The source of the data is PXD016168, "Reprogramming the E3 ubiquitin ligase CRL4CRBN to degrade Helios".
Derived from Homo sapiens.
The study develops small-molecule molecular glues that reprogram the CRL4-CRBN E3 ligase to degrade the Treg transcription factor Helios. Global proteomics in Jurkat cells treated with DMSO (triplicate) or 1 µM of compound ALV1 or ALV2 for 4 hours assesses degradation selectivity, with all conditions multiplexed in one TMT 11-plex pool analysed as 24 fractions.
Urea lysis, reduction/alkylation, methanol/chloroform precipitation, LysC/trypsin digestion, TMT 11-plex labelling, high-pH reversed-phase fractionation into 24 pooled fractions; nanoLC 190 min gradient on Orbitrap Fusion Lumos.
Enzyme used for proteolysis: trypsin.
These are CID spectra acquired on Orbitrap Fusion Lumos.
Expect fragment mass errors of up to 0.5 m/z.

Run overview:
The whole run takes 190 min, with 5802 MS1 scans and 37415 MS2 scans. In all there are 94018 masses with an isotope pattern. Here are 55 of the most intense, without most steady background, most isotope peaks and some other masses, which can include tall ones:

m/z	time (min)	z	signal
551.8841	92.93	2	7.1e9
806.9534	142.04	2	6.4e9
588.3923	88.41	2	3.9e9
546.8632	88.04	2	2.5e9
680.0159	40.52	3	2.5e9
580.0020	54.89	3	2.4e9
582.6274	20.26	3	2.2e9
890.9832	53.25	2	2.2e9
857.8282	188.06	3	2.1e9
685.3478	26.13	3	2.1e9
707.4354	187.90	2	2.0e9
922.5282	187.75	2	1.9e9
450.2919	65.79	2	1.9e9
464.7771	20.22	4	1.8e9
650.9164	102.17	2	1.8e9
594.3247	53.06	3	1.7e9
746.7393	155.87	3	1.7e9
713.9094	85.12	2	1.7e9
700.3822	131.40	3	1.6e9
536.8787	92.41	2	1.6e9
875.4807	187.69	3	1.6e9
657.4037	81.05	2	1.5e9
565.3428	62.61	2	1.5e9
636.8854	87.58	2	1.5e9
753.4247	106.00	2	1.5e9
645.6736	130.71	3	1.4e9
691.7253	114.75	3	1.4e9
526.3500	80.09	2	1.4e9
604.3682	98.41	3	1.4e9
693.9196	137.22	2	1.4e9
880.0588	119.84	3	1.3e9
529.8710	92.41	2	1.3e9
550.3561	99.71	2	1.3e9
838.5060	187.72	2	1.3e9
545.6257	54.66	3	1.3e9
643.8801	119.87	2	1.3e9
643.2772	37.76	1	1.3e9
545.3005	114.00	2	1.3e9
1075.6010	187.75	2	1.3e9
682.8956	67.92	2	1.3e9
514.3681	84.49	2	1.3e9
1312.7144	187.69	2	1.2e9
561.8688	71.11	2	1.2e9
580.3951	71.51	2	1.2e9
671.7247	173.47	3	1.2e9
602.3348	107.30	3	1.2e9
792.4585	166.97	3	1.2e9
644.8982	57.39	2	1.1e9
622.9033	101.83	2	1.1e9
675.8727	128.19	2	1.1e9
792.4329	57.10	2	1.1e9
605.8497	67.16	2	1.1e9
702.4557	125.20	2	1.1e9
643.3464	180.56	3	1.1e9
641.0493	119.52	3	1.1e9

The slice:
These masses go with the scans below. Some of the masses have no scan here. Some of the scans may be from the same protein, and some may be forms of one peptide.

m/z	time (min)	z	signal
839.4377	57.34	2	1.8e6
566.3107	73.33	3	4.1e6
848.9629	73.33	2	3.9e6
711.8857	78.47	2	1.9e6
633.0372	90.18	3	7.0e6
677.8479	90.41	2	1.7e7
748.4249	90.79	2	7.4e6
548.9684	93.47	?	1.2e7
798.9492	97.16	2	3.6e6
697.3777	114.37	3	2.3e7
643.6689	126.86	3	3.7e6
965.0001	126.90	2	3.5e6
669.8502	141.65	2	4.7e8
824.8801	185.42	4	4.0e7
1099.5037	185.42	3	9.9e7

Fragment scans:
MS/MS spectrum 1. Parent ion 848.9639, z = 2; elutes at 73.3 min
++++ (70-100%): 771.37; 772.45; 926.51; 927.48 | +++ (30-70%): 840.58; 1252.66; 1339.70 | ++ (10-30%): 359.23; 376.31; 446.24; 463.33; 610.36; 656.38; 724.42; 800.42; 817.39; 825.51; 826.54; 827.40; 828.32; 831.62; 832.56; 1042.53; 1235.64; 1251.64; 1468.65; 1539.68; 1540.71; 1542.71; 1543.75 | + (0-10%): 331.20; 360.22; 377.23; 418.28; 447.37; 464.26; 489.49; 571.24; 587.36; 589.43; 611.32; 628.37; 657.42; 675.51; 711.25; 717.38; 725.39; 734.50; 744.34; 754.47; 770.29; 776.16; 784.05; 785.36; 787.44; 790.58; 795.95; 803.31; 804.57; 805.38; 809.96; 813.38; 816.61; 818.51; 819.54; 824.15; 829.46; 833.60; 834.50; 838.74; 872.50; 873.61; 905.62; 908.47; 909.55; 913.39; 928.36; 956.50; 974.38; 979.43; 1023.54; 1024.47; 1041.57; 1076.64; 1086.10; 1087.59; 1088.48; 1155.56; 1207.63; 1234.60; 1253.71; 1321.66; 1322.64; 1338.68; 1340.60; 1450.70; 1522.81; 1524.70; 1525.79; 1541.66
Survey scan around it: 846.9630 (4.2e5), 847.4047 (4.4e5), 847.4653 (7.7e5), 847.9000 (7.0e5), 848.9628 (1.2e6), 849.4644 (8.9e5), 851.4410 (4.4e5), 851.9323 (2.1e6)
Ion assignments:
* 376.31 = y1 +K(tmt)
* 463.33 = y2 +S
* 610.36 = y3 +F
* 724.42 = y4 +N
* 825.51 = y5 +T
* 926.51 = y6 +T
* 1041.57 = y7 +D
* 1251.64 = y9 +PL
* 1338.68 = y10 +S
* 359.23 = b1 +(tmt)-E
* 446.24 = b2 +S
* 656.38 = b4 +PL
* 771.37 = b5 +D
* 872.50 = b6 +T
* 1087.59 = b8 +TN
* 1234.60 = b9 +F
* 908.47 = y6-H2O
* 909.55 = y6-NH3
* 1023.54 = y7-H2O
* 331.20 = a1
* 418.28 = a2
* 628.37 = a4
* 360.22 = b1+i
* 447.37 = b2+i
* 464.26 = y2+i
* 657.42 = b4+i
* 725.39 = y4+i
Ranking:
1) (tmt)-ESPLDTTNFSK(tmt), 0.99

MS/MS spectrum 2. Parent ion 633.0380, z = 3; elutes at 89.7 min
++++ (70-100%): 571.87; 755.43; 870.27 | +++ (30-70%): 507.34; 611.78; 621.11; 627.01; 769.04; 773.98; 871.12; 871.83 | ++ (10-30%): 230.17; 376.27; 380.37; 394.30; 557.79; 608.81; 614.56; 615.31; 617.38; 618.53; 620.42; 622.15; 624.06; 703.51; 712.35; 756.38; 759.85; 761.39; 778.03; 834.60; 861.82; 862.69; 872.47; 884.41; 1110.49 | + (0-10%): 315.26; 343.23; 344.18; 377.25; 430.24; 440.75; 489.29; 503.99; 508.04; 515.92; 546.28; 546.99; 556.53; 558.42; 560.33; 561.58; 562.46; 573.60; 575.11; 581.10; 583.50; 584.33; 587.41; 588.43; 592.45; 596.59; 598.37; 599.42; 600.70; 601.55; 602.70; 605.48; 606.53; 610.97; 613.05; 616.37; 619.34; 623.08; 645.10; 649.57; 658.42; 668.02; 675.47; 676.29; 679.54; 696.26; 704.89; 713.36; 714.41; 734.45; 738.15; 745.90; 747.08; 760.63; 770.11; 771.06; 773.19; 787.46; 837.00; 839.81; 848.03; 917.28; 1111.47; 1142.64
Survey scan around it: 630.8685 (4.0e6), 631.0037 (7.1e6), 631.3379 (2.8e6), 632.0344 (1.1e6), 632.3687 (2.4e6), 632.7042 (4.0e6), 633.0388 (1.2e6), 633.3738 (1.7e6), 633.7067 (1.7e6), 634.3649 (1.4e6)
Ion assignments:
* 658.42 = y5
* 755.43 = y6 +P
* 1110.49 = y9 +PEE
* 734.45 = y10²⁺ +K(tmt)
* 778.03 = y11²⁺ +S
* 430.24 = b2 +(tmt)-LS
* 787.46 = b3 +K(tmt)
* 394.30 = b3²⁺
* 1142.64 = b6 +PEE
* 571.87 = b6²⁺
* 620.42 = b7²⁺ +P
* 712.35 = b9²⁺ +PS
* 769.04 = b10²⁺ +I
* 861.82 = b11²⁺ +W
* 703.51 = b9-H2O²⁺
* 759.85 = b10-H2O²⁺
* 315.26 = a1
* 507.34 = y8²⁺ or b5²⁺
* 884.41 = y7 or b4
* 627.01 = prec-H2O³⁺
* 756.38 = y6+i
* 1111.47 = y9+i
Ranking:
1) (tmt)-LSK(tmt)PEEPPSIWR, 0.99

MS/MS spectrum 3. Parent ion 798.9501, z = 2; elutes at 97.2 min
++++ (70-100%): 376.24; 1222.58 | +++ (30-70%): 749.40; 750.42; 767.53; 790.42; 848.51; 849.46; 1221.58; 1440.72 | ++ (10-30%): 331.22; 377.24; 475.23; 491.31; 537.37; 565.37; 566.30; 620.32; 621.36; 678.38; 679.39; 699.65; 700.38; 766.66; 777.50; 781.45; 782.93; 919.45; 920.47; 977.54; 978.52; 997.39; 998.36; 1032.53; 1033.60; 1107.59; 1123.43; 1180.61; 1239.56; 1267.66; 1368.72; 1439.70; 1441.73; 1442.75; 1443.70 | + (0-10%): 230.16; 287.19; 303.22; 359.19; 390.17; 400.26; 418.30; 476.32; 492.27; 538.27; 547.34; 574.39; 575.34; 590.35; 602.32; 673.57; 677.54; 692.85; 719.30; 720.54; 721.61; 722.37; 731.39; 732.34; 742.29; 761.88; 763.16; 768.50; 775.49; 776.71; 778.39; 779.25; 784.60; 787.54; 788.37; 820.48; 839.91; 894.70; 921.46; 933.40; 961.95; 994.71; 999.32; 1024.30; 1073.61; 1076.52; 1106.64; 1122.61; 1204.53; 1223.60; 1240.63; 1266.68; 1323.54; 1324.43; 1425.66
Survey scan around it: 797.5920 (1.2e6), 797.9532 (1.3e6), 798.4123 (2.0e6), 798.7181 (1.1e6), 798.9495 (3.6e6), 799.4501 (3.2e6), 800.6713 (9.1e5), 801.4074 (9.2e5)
Ion assignments:
* 376.24 = y1 +K(tmt)
* 491.31 = y2 +D
* 620.32 = y3 +E
* 919.45 = y6 +AVE
* 1032.53 = y7 +L
* 590.35 = y8²⁺ +F
* 1266.68 = y9 +S
* 331.22 = b1 +(tmt)-T
* 418.30 = b2 +S
* 565.37 = b3 +F
* 678.38 = b4 +L
* 977.54 = b7 +AVE
* 1106.64 = b8 +E
* 1221.58 = b9 +D
* 359.19 = y1-NH3
* 602.32 = y3-H2O
* 400.26 = b2-H2O
* 547.34 = b3-H2O
* 303.22 = a1
* 390.17 = a2
* 537.37 = a3
* 820.48 = a6
* 749.40 = y4 or b5
* 848.51 = y5 or b6
* 377.24 = y1+i
* 492.27 = y2+i
Ranking:
1) (tmt)-TSFLAVEEDK(tmt), 0.99

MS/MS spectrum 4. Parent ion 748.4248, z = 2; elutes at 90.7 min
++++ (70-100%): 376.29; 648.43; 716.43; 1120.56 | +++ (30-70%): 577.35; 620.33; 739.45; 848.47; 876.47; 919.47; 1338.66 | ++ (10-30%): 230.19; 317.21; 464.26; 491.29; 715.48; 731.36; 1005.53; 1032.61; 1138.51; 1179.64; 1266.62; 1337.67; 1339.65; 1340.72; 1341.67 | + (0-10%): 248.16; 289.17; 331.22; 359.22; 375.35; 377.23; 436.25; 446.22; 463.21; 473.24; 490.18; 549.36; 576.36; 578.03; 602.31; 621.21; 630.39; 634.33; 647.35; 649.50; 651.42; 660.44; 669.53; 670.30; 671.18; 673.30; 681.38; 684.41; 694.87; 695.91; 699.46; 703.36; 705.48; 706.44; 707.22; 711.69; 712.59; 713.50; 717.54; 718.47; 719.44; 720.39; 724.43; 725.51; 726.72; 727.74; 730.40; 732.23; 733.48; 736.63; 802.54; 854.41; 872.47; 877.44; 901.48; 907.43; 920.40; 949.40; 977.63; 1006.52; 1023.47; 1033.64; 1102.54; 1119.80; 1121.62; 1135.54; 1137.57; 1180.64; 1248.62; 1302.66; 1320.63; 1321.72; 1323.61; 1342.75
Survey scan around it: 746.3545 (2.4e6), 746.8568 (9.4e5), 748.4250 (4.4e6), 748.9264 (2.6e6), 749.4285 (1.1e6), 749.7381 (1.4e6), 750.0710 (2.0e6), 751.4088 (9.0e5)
Against scan 3, this peptide measures about 101.05 Da lighter. Shared peaks include that scan's y1, y2, y3, y6 and y7. Moved by the same mass: that scan's b2 to 317.21 (b1 here), b3 to 464.26 (b2 here), b4 to 577.35 (b3 here), b7 to 876.47 (b6 here), b8 to 1005.53 (b7 here).
Ion assignments:
* 376.29 = y1 +K(tmt)
* 491.29 = y2 +D
* 620.33 = y3 +E
* 375.35 = y4²⁺ +E
* 848.47 = y5 +V
* 919.47 = y6 +A
* 1032.61 = y7 +L
* 1179.64 = y8 +F
* 317.21 = b1 +(tmt)-S
* 464.26 = b2 +F
* 577.35 = b3 +L
* 648.43 = b4 +A
* 876.47 = b6 +VE
* 1005.53 = b7 +E
* 1120.56 = b8 +D
* 359.22 = y1-NH3
* 473.24 = y2-H2O
* 602.31 = y3-H2O
* 731.36 = y4-H2O
* 901.48 = y6-H2O
* 446.22 = b2-H2O
* 630.39 = b4-H2O
* 1102.54 = b8-H2O
* 289.17 = a1
* 436.25 = a2
* 549.36 = a3
* 719.44 = a5
* 739.45 = prec-H2O²⁺
* 377.23 = y1+i
* 621.21 = y3+i
* 649.50 = b4+i
* 732.23 = y4-H2O+i
* 877.44 = b6+i
* 920.40 = y6+i
* 1006.52 = b7+i
* 1033.64 = y7+i
* 1121.62 = b8+i
* 1180.64 = y8+i
Ranking:
1) (tmt)-SFLAVEEDK(tmt), 0.99

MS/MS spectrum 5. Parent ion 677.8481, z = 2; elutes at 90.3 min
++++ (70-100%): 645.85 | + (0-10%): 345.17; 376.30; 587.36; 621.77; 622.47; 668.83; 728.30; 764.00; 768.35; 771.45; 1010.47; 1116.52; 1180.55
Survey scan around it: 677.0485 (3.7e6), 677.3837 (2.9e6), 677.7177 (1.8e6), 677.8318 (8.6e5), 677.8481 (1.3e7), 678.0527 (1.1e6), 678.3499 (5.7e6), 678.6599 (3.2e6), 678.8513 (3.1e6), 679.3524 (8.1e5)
Ion assignments:
* 768.35 = y6
* 1010.47 = y8 +LE
* 345.17 = b1 +(tmt)-D
* 587.36 = b3 +LE
* 771.45 = b5 +AL
* 1180.55 = b8 +M(ox)FD
* 668.83 = prec-H2O²⁺
Ranking:
1) (tmt)-DLEALM(ox)FDR, 0.90

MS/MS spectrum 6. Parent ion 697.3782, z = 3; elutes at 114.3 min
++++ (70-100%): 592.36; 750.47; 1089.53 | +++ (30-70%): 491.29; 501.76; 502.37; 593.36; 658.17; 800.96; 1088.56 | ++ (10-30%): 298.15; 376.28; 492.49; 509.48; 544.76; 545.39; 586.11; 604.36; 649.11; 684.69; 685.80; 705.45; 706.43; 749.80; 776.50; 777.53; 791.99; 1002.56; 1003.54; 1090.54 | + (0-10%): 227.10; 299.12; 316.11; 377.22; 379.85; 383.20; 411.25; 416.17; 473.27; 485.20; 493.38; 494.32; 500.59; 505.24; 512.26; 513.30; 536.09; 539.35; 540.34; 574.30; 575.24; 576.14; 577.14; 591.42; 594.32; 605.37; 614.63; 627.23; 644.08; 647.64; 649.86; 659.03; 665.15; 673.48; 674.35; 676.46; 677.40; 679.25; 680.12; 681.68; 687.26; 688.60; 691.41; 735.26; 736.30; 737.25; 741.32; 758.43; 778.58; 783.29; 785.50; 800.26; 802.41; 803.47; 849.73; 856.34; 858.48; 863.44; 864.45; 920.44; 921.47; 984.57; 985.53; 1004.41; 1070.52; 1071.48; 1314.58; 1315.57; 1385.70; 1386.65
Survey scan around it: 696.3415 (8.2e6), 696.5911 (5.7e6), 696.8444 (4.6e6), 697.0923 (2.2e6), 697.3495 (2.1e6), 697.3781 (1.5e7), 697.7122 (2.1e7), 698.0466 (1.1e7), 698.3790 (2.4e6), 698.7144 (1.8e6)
Ion assignments:
* 376.28 = y1 +K(tmt)
* 592.36 = y3 +TD
* 705.45 = y4 +I
* 776.50 = y5 +A
* 1002.56 = y7 +PE
* 501.76 = y7²⁺
* 586.11 = y9²⁺ +PA
* 614.63 = y10²⁺ +G
* 604.36 = b3 +(tmt)-FNI
* 863.44 = b6 +SN(deam)G
* 920.44 = b7 +G
* 509.48 = b8²⁺ +P
* 1088.56 = b9 +A
* 544.76 = b9²⁺
* 1314.58 = b11 +PE
* 658.17 = b11²⁺
* 1385.70 = b12 +A
* 749.80 = b13²⁺ +I
* 574.30 = y3-H2O
* 758.43 = y5-H2O
* 984.57 = y7-H2O
* 985.53 = y7-NH3
* 673.48 = b4-H2O
* 1070.52 = b9-H2O
* 649.11 = b11-H2O²⁺
* 491.29 = y2 or b2
* 706.43 = y4+i
* 777.53 = y5+i
Ranking:
1) (tmt)-FNISN(deam)GGPAPEAITDK(tmt), 0.95

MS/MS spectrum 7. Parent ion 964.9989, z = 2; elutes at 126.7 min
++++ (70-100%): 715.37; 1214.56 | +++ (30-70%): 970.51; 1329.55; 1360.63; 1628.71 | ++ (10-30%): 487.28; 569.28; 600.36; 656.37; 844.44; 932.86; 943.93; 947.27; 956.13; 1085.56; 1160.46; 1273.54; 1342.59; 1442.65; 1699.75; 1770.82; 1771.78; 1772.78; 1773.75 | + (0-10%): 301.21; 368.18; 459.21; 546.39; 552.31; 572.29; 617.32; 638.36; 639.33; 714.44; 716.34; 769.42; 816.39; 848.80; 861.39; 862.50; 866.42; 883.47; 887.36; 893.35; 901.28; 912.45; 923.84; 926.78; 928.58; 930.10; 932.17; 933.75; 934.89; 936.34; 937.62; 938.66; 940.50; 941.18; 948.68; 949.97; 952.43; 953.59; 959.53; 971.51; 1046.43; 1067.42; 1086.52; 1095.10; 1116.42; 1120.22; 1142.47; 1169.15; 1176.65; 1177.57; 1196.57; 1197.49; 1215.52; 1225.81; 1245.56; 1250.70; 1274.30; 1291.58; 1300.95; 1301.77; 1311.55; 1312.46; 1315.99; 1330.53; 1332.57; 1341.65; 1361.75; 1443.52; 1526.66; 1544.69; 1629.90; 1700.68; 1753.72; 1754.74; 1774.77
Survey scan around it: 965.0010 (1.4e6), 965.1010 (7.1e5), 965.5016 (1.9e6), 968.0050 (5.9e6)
Ion assignments:
* 569.28 = y5
* 656.37 = y6 +S
* 769.42 = y7 +L
* 883.47 = y8 +N
* 970.51 = y9 +S
* 1085.56 = y10 +D
* 1214.56 = y11 +E
* 1329.55 = y12 +D
* 1442.65 = y13 +L
* 1628.71 = y14 +W
* 301.21 = b1 +(tmt)-A
* 487.28 = b2 +W
* 600.36 = b3 +L
* 715.37 = b4 +D
* 844.44 = b5 +E
* 959.53 = b6 +D
* 1046.43 = b7 +S
* 1160.46 = b8 +N
* 1273.54 = b9 +L
* 1360.63 = b10 +S
* 1544.69 = b12 +PS
* 1754.74 = b14 +PL
* 368.18 = y3-NH3
* 552.31 = y5-NH3
* 638.36 = y6-H2O
* 866.42 = y8-NH3
* 952.43 = y9-H2O
* 1067.42 = y10-H2O
* 1196.57 = y11-H2O
* 1311.55 = y12-H2O
* 1142.47 = b8-H2O
* 1342.59 = b10-H2O
* 1526.66 = b12-H2O
* 459.21 = a2
* 572.29 = a3
* 816.39 = a5
* 1245.56 = a9
* 956.13 = prec-H2O²⁺
* 716.34 = b4+i
* 971.51 = y9+i
* 1086.52 = y10+i
* 1215.52 = y11+i
* 1330.53 = y12+i
* 1361.75 = b10+i
* 1443.52 = y13+i
* 1629.90 = y14+i
Ranking:
1) (tmt)-AWLDEDSNLSPSPLR, 0.99

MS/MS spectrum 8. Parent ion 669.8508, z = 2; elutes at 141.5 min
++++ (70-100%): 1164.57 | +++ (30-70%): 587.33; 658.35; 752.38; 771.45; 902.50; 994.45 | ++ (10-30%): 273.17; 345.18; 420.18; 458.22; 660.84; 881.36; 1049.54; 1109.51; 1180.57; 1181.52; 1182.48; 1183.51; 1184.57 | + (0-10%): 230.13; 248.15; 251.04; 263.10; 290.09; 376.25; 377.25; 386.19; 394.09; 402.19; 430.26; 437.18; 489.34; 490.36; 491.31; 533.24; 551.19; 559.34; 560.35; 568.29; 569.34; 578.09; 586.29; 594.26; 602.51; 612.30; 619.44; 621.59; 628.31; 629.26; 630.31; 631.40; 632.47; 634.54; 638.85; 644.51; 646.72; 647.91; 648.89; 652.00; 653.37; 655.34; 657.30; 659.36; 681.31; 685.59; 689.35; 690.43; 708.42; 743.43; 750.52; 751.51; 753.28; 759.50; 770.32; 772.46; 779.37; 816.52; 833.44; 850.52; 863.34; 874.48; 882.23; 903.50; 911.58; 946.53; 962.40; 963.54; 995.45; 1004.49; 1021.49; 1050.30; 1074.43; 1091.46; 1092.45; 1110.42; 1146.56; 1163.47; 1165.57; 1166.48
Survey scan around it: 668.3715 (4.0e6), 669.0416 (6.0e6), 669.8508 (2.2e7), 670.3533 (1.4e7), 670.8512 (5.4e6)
Compared with scan 5, the neutral mass is about 15.99 Da lighter. Recurring here: scan 5's b1, b3 and b5. Moved by the same mass: that scan's b8 to 1164.57, y6 to 752.38, y8 to 994.45.
Ion assignments:
* 437.18 = y3 +FDR
* 568.29 = y4 +M
* 681.31 = y5 +L
* 752.38 = y6 +A
* 881.36 = y7 +E
* 994.45 = y8 +L
* 345.18 = b1 +(tmt)-D
* 458.22 = b2 +L
* 587.33 = b3 +E
* 658.35 = b4 +A
* 771.45 = b5 +L
* 902.50 = b6 +M
* 1049.54 = b7 +F
* 1164.57 = b8 +D
* 273.17 = y2-NH3
* 420.18 = y3-NH3
* 551.19 = y4-NH3
* 863.34 = y7-H2O
* 430.26 = a2
* 559.34 = a3
* 630.31 = a4
* 743.43 = a5
* 874.48 = a6
* 660.84 = prec-H2O²⁺
* 659.36 = b4+i
* 753.28 = y6+i
* 772.46 = b5+i
* 882.23 = y7+i
* 903.50 = b6+i
* 995.45 = y8+i
* 1165.57 = b8+i
Ranking:
1) (tmt)-DLEALMFDR, 0.99

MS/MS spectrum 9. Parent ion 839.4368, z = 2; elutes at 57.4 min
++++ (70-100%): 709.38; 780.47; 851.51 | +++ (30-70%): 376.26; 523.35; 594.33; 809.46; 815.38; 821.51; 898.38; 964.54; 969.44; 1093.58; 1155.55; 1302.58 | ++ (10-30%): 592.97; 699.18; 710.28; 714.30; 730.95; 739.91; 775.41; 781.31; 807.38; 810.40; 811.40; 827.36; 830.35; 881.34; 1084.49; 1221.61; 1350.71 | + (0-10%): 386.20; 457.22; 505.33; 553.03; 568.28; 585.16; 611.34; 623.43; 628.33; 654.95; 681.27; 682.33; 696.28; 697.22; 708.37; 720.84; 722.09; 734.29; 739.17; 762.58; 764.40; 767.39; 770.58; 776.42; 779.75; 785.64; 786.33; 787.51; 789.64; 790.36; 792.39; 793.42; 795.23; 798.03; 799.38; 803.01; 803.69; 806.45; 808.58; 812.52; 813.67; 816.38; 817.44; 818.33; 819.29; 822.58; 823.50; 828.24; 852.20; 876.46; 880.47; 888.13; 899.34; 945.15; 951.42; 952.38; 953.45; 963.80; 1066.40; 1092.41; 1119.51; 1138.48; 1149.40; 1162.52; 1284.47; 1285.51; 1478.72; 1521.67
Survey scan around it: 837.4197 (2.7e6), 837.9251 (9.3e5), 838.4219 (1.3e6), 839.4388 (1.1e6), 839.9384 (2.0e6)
Ion assignments:
* 376.26 = y1 +K(tmt)
* 523.35 = y2 +F
* 594.33 = y3 +A
* 709.38 = y4 +D
* 780.47 = y5 +A
* 851.51 = y6 +A
* 964.54 = y7 +L
* 1093.58 = y8 +E
* 1221.61 = y9 +Q
* 611.34 = y9²⁺
* 1350.71 = y10 +E
* 1478.72 = y11 +Q
* 739.91 = y11²⁺
* 457.22 = b4
* 585.16 = b5 +Q
* 714.30 = b6 +E
* 827.36 = b7 +L
* 898.38 = b8 +A
* 969.44 = b9 +A
* 1084.49 = b10 +D
* 1155.55 = b11 +A
* 1302.58 = b12 +F
* 505.33 = y2-H2O
* 730.95 = y11-H2O²⁺
* 568.28 = b5-NH3
* 696.28 = b6-H2O
* 697.22 = b6-NH3
* 809.46 = b7-H2O
* 880.47 = b8-H2O
* 881.34 = b8-NH3
* 951.42 = b9-H2O
* 952.38 = b9-NH3
* 1066.40 = b10-H2O
* 1138.48 = b11-NH3
* 1284.47 = b12-H2O
* 799.38 = a7
* 830.35 = prec-H2O²⁺
* 710.28 = y4+i
* 781.31 = y5+i
* 810.40 = b7-H2O+i
* 828.24 = b7+i
* 899.34 = b8+i
Ranking:
1) AQQEQELAADAFK(tmt), 0.99

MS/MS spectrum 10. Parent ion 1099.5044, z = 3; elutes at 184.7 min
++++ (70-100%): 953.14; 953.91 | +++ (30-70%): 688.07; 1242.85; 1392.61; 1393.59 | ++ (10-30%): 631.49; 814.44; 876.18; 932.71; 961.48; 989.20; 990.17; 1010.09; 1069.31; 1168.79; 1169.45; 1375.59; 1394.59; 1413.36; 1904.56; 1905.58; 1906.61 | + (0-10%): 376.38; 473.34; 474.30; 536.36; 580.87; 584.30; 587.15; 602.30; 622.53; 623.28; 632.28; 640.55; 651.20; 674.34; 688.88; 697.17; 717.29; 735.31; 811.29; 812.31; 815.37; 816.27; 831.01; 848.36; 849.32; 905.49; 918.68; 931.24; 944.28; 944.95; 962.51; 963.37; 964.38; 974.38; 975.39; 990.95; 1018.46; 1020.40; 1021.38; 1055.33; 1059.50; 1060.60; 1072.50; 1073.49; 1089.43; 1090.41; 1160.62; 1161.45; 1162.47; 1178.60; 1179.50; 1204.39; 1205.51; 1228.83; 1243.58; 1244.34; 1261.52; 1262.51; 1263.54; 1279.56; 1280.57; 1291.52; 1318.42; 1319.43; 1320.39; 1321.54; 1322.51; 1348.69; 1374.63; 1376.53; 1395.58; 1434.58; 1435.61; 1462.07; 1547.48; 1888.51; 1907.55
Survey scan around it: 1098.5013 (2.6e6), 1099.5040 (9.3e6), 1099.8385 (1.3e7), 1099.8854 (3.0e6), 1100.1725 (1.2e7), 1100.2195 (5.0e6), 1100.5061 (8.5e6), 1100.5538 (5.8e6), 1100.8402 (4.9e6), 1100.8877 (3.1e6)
Ion assignments:
* 376.38 = y1 +K(tmt)
* 536.36 = y2 +C(cam)
* 651.20 = y3 +D
* 811.29 = y4 +C(cam)
* 974.38 = y5 +Y
* 1204.39 = y7 +DD
* 1318.42 = y8 +N
* 1904.56 = y13
* 953.14 = y13²⁺
* 735.31 = b4
* 848.36 = b5 +L
* 963.37 = b6 +D
* 1020.40 = b7 +G
* 1178.60 = b9 +SA
* 1279.56 = b10 +T
* 1392.61 = b11 +I
* 876.18 = b14²⁺ +PFD
* 1243.58 = b20²⁺
* 1160.62 = b9-H2O
* 1374.63 = b11-H2O
* 812.31 = y4+i
* 1205.51 = y7+i
* 1280.57 = b10+i
Ranking:
1) (tmt)-PFTC(cam)LDGSATIPFDQVNDDYC(cam)DC(cam)K(tmt), 0.99

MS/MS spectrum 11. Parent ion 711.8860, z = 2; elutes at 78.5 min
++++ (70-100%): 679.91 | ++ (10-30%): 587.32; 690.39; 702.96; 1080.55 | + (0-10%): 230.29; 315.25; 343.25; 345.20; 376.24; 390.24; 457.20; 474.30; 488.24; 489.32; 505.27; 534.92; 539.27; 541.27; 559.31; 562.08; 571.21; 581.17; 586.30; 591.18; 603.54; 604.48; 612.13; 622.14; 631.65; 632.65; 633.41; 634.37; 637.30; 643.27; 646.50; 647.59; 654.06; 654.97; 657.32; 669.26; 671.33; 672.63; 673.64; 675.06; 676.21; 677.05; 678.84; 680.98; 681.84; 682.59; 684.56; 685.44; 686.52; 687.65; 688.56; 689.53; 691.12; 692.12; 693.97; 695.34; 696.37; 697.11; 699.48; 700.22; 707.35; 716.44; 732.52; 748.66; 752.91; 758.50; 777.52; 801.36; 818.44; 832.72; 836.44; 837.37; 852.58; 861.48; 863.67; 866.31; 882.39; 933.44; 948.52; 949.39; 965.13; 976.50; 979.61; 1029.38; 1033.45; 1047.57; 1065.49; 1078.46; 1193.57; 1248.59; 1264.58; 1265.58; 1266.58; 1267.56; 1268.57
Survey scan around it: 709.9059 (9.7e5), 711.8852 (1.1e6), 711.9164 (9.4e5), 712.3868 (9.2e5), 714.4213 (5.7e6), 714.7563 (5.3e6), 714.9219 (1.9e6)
Ion assignments:
* 390.24 = y3 +SQR
* 707.35 = y6 +PYG
* 836.44 = y7 +E
* 949.39 = y8 +L
* 1080.55 = y9 +M
* 343.25 = b1 +(tmt)-L
* 474.30 = b2 +M
* 587.32 = b3 +L
* 716.44 = b4 +E
* 976.50 = b6 +PY
* 1248.59 = b9 +GSQ
* 690.39 = y6-NH3
* 818.44 = y7-H2O
* 315.25 = a1
* 559.31 = a3
* 948.52 = a6
* 702.96 = prec-H2O²⁺
* 837.37 = y7+i
Ranking:
1) (tmt)-LMLEPYGSQR, 0.99

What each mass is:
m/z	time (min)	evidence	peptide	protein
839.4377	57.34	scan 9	AQQEQELAADAFK(tmt)	PRKCSH
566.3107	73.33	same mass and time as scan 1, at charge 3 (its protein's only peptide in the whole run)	(tmt)-ESPLDTTNFSK(tmt)	POLI (rests on one peptide)
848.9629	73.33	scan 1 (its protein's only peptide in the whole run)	(tmt)-ESPLDTTNFSK(tmt)	POLI (rests on one peptide)
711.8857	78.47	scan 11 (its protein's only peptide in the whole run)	(tmt)-LMLEPYGSQR	MED13 (rests on one peptide)
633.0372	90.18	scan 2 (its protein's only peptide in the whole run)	(tmt)-LSK(tmt)PEEPPSIWR	PRIMPOL (rests on one peptide)
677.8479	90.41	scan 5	(tmt)-DLEALM(ox)FDR	PGM1
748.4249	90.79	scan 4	(tmt)-SFLAVEEDK(tmt)	CHERP
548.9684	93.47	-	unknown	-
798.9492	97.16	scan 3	(tmt)-TSFLAVEEDK(tmt)	CHERP
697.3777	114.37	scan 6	(tmt)-FNISN(deam)GGPAPEAITDK(tmt)	PGM1
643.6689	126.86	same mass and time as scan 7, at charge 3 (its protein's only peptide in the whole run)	(tmt)-AWLDEDSNLSPSPLR	INO80B (rests on one peptide)
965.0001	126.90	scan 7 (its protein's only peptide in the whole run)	(tmt)-AWLDEDSNLSPSPLR	INO80B (rests on one peptide)
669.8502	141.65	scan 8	(tmt)-DLEALMFDR	PGM1
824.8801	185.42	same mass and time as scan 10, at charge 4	(tmt)-PFTC(cam)LDGSATIPFDQVNDDYC(cam)DC(cam)K(tmt)	PRKCSH
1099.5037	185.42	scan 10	(tmt)-PFTC(cam)LDGSATIPFDQVNDDYC(cam)DC(cam)K(tmt)	PRKCSH

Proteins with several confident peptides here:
- Scans 3 and 4: 2 peptides of Calcium homeostasis endoplasmic reticulum protein (CHERP, Q8IWX8). These scans cover residues 247-256 of its 916 residues.
- Scans 5, 6 and 8: 2 peptides of Phosphoglucomutase-1 (PGM1, P36871). These scans cover residues 131-146 and 444-452 of its 562 residues.
- Scans 9 and 10: 2 peptides of Glucosidase 2 subunit beta (PRKCSH, P14314). These scans cover residues 36-59 and 207-219 of its 528 residues.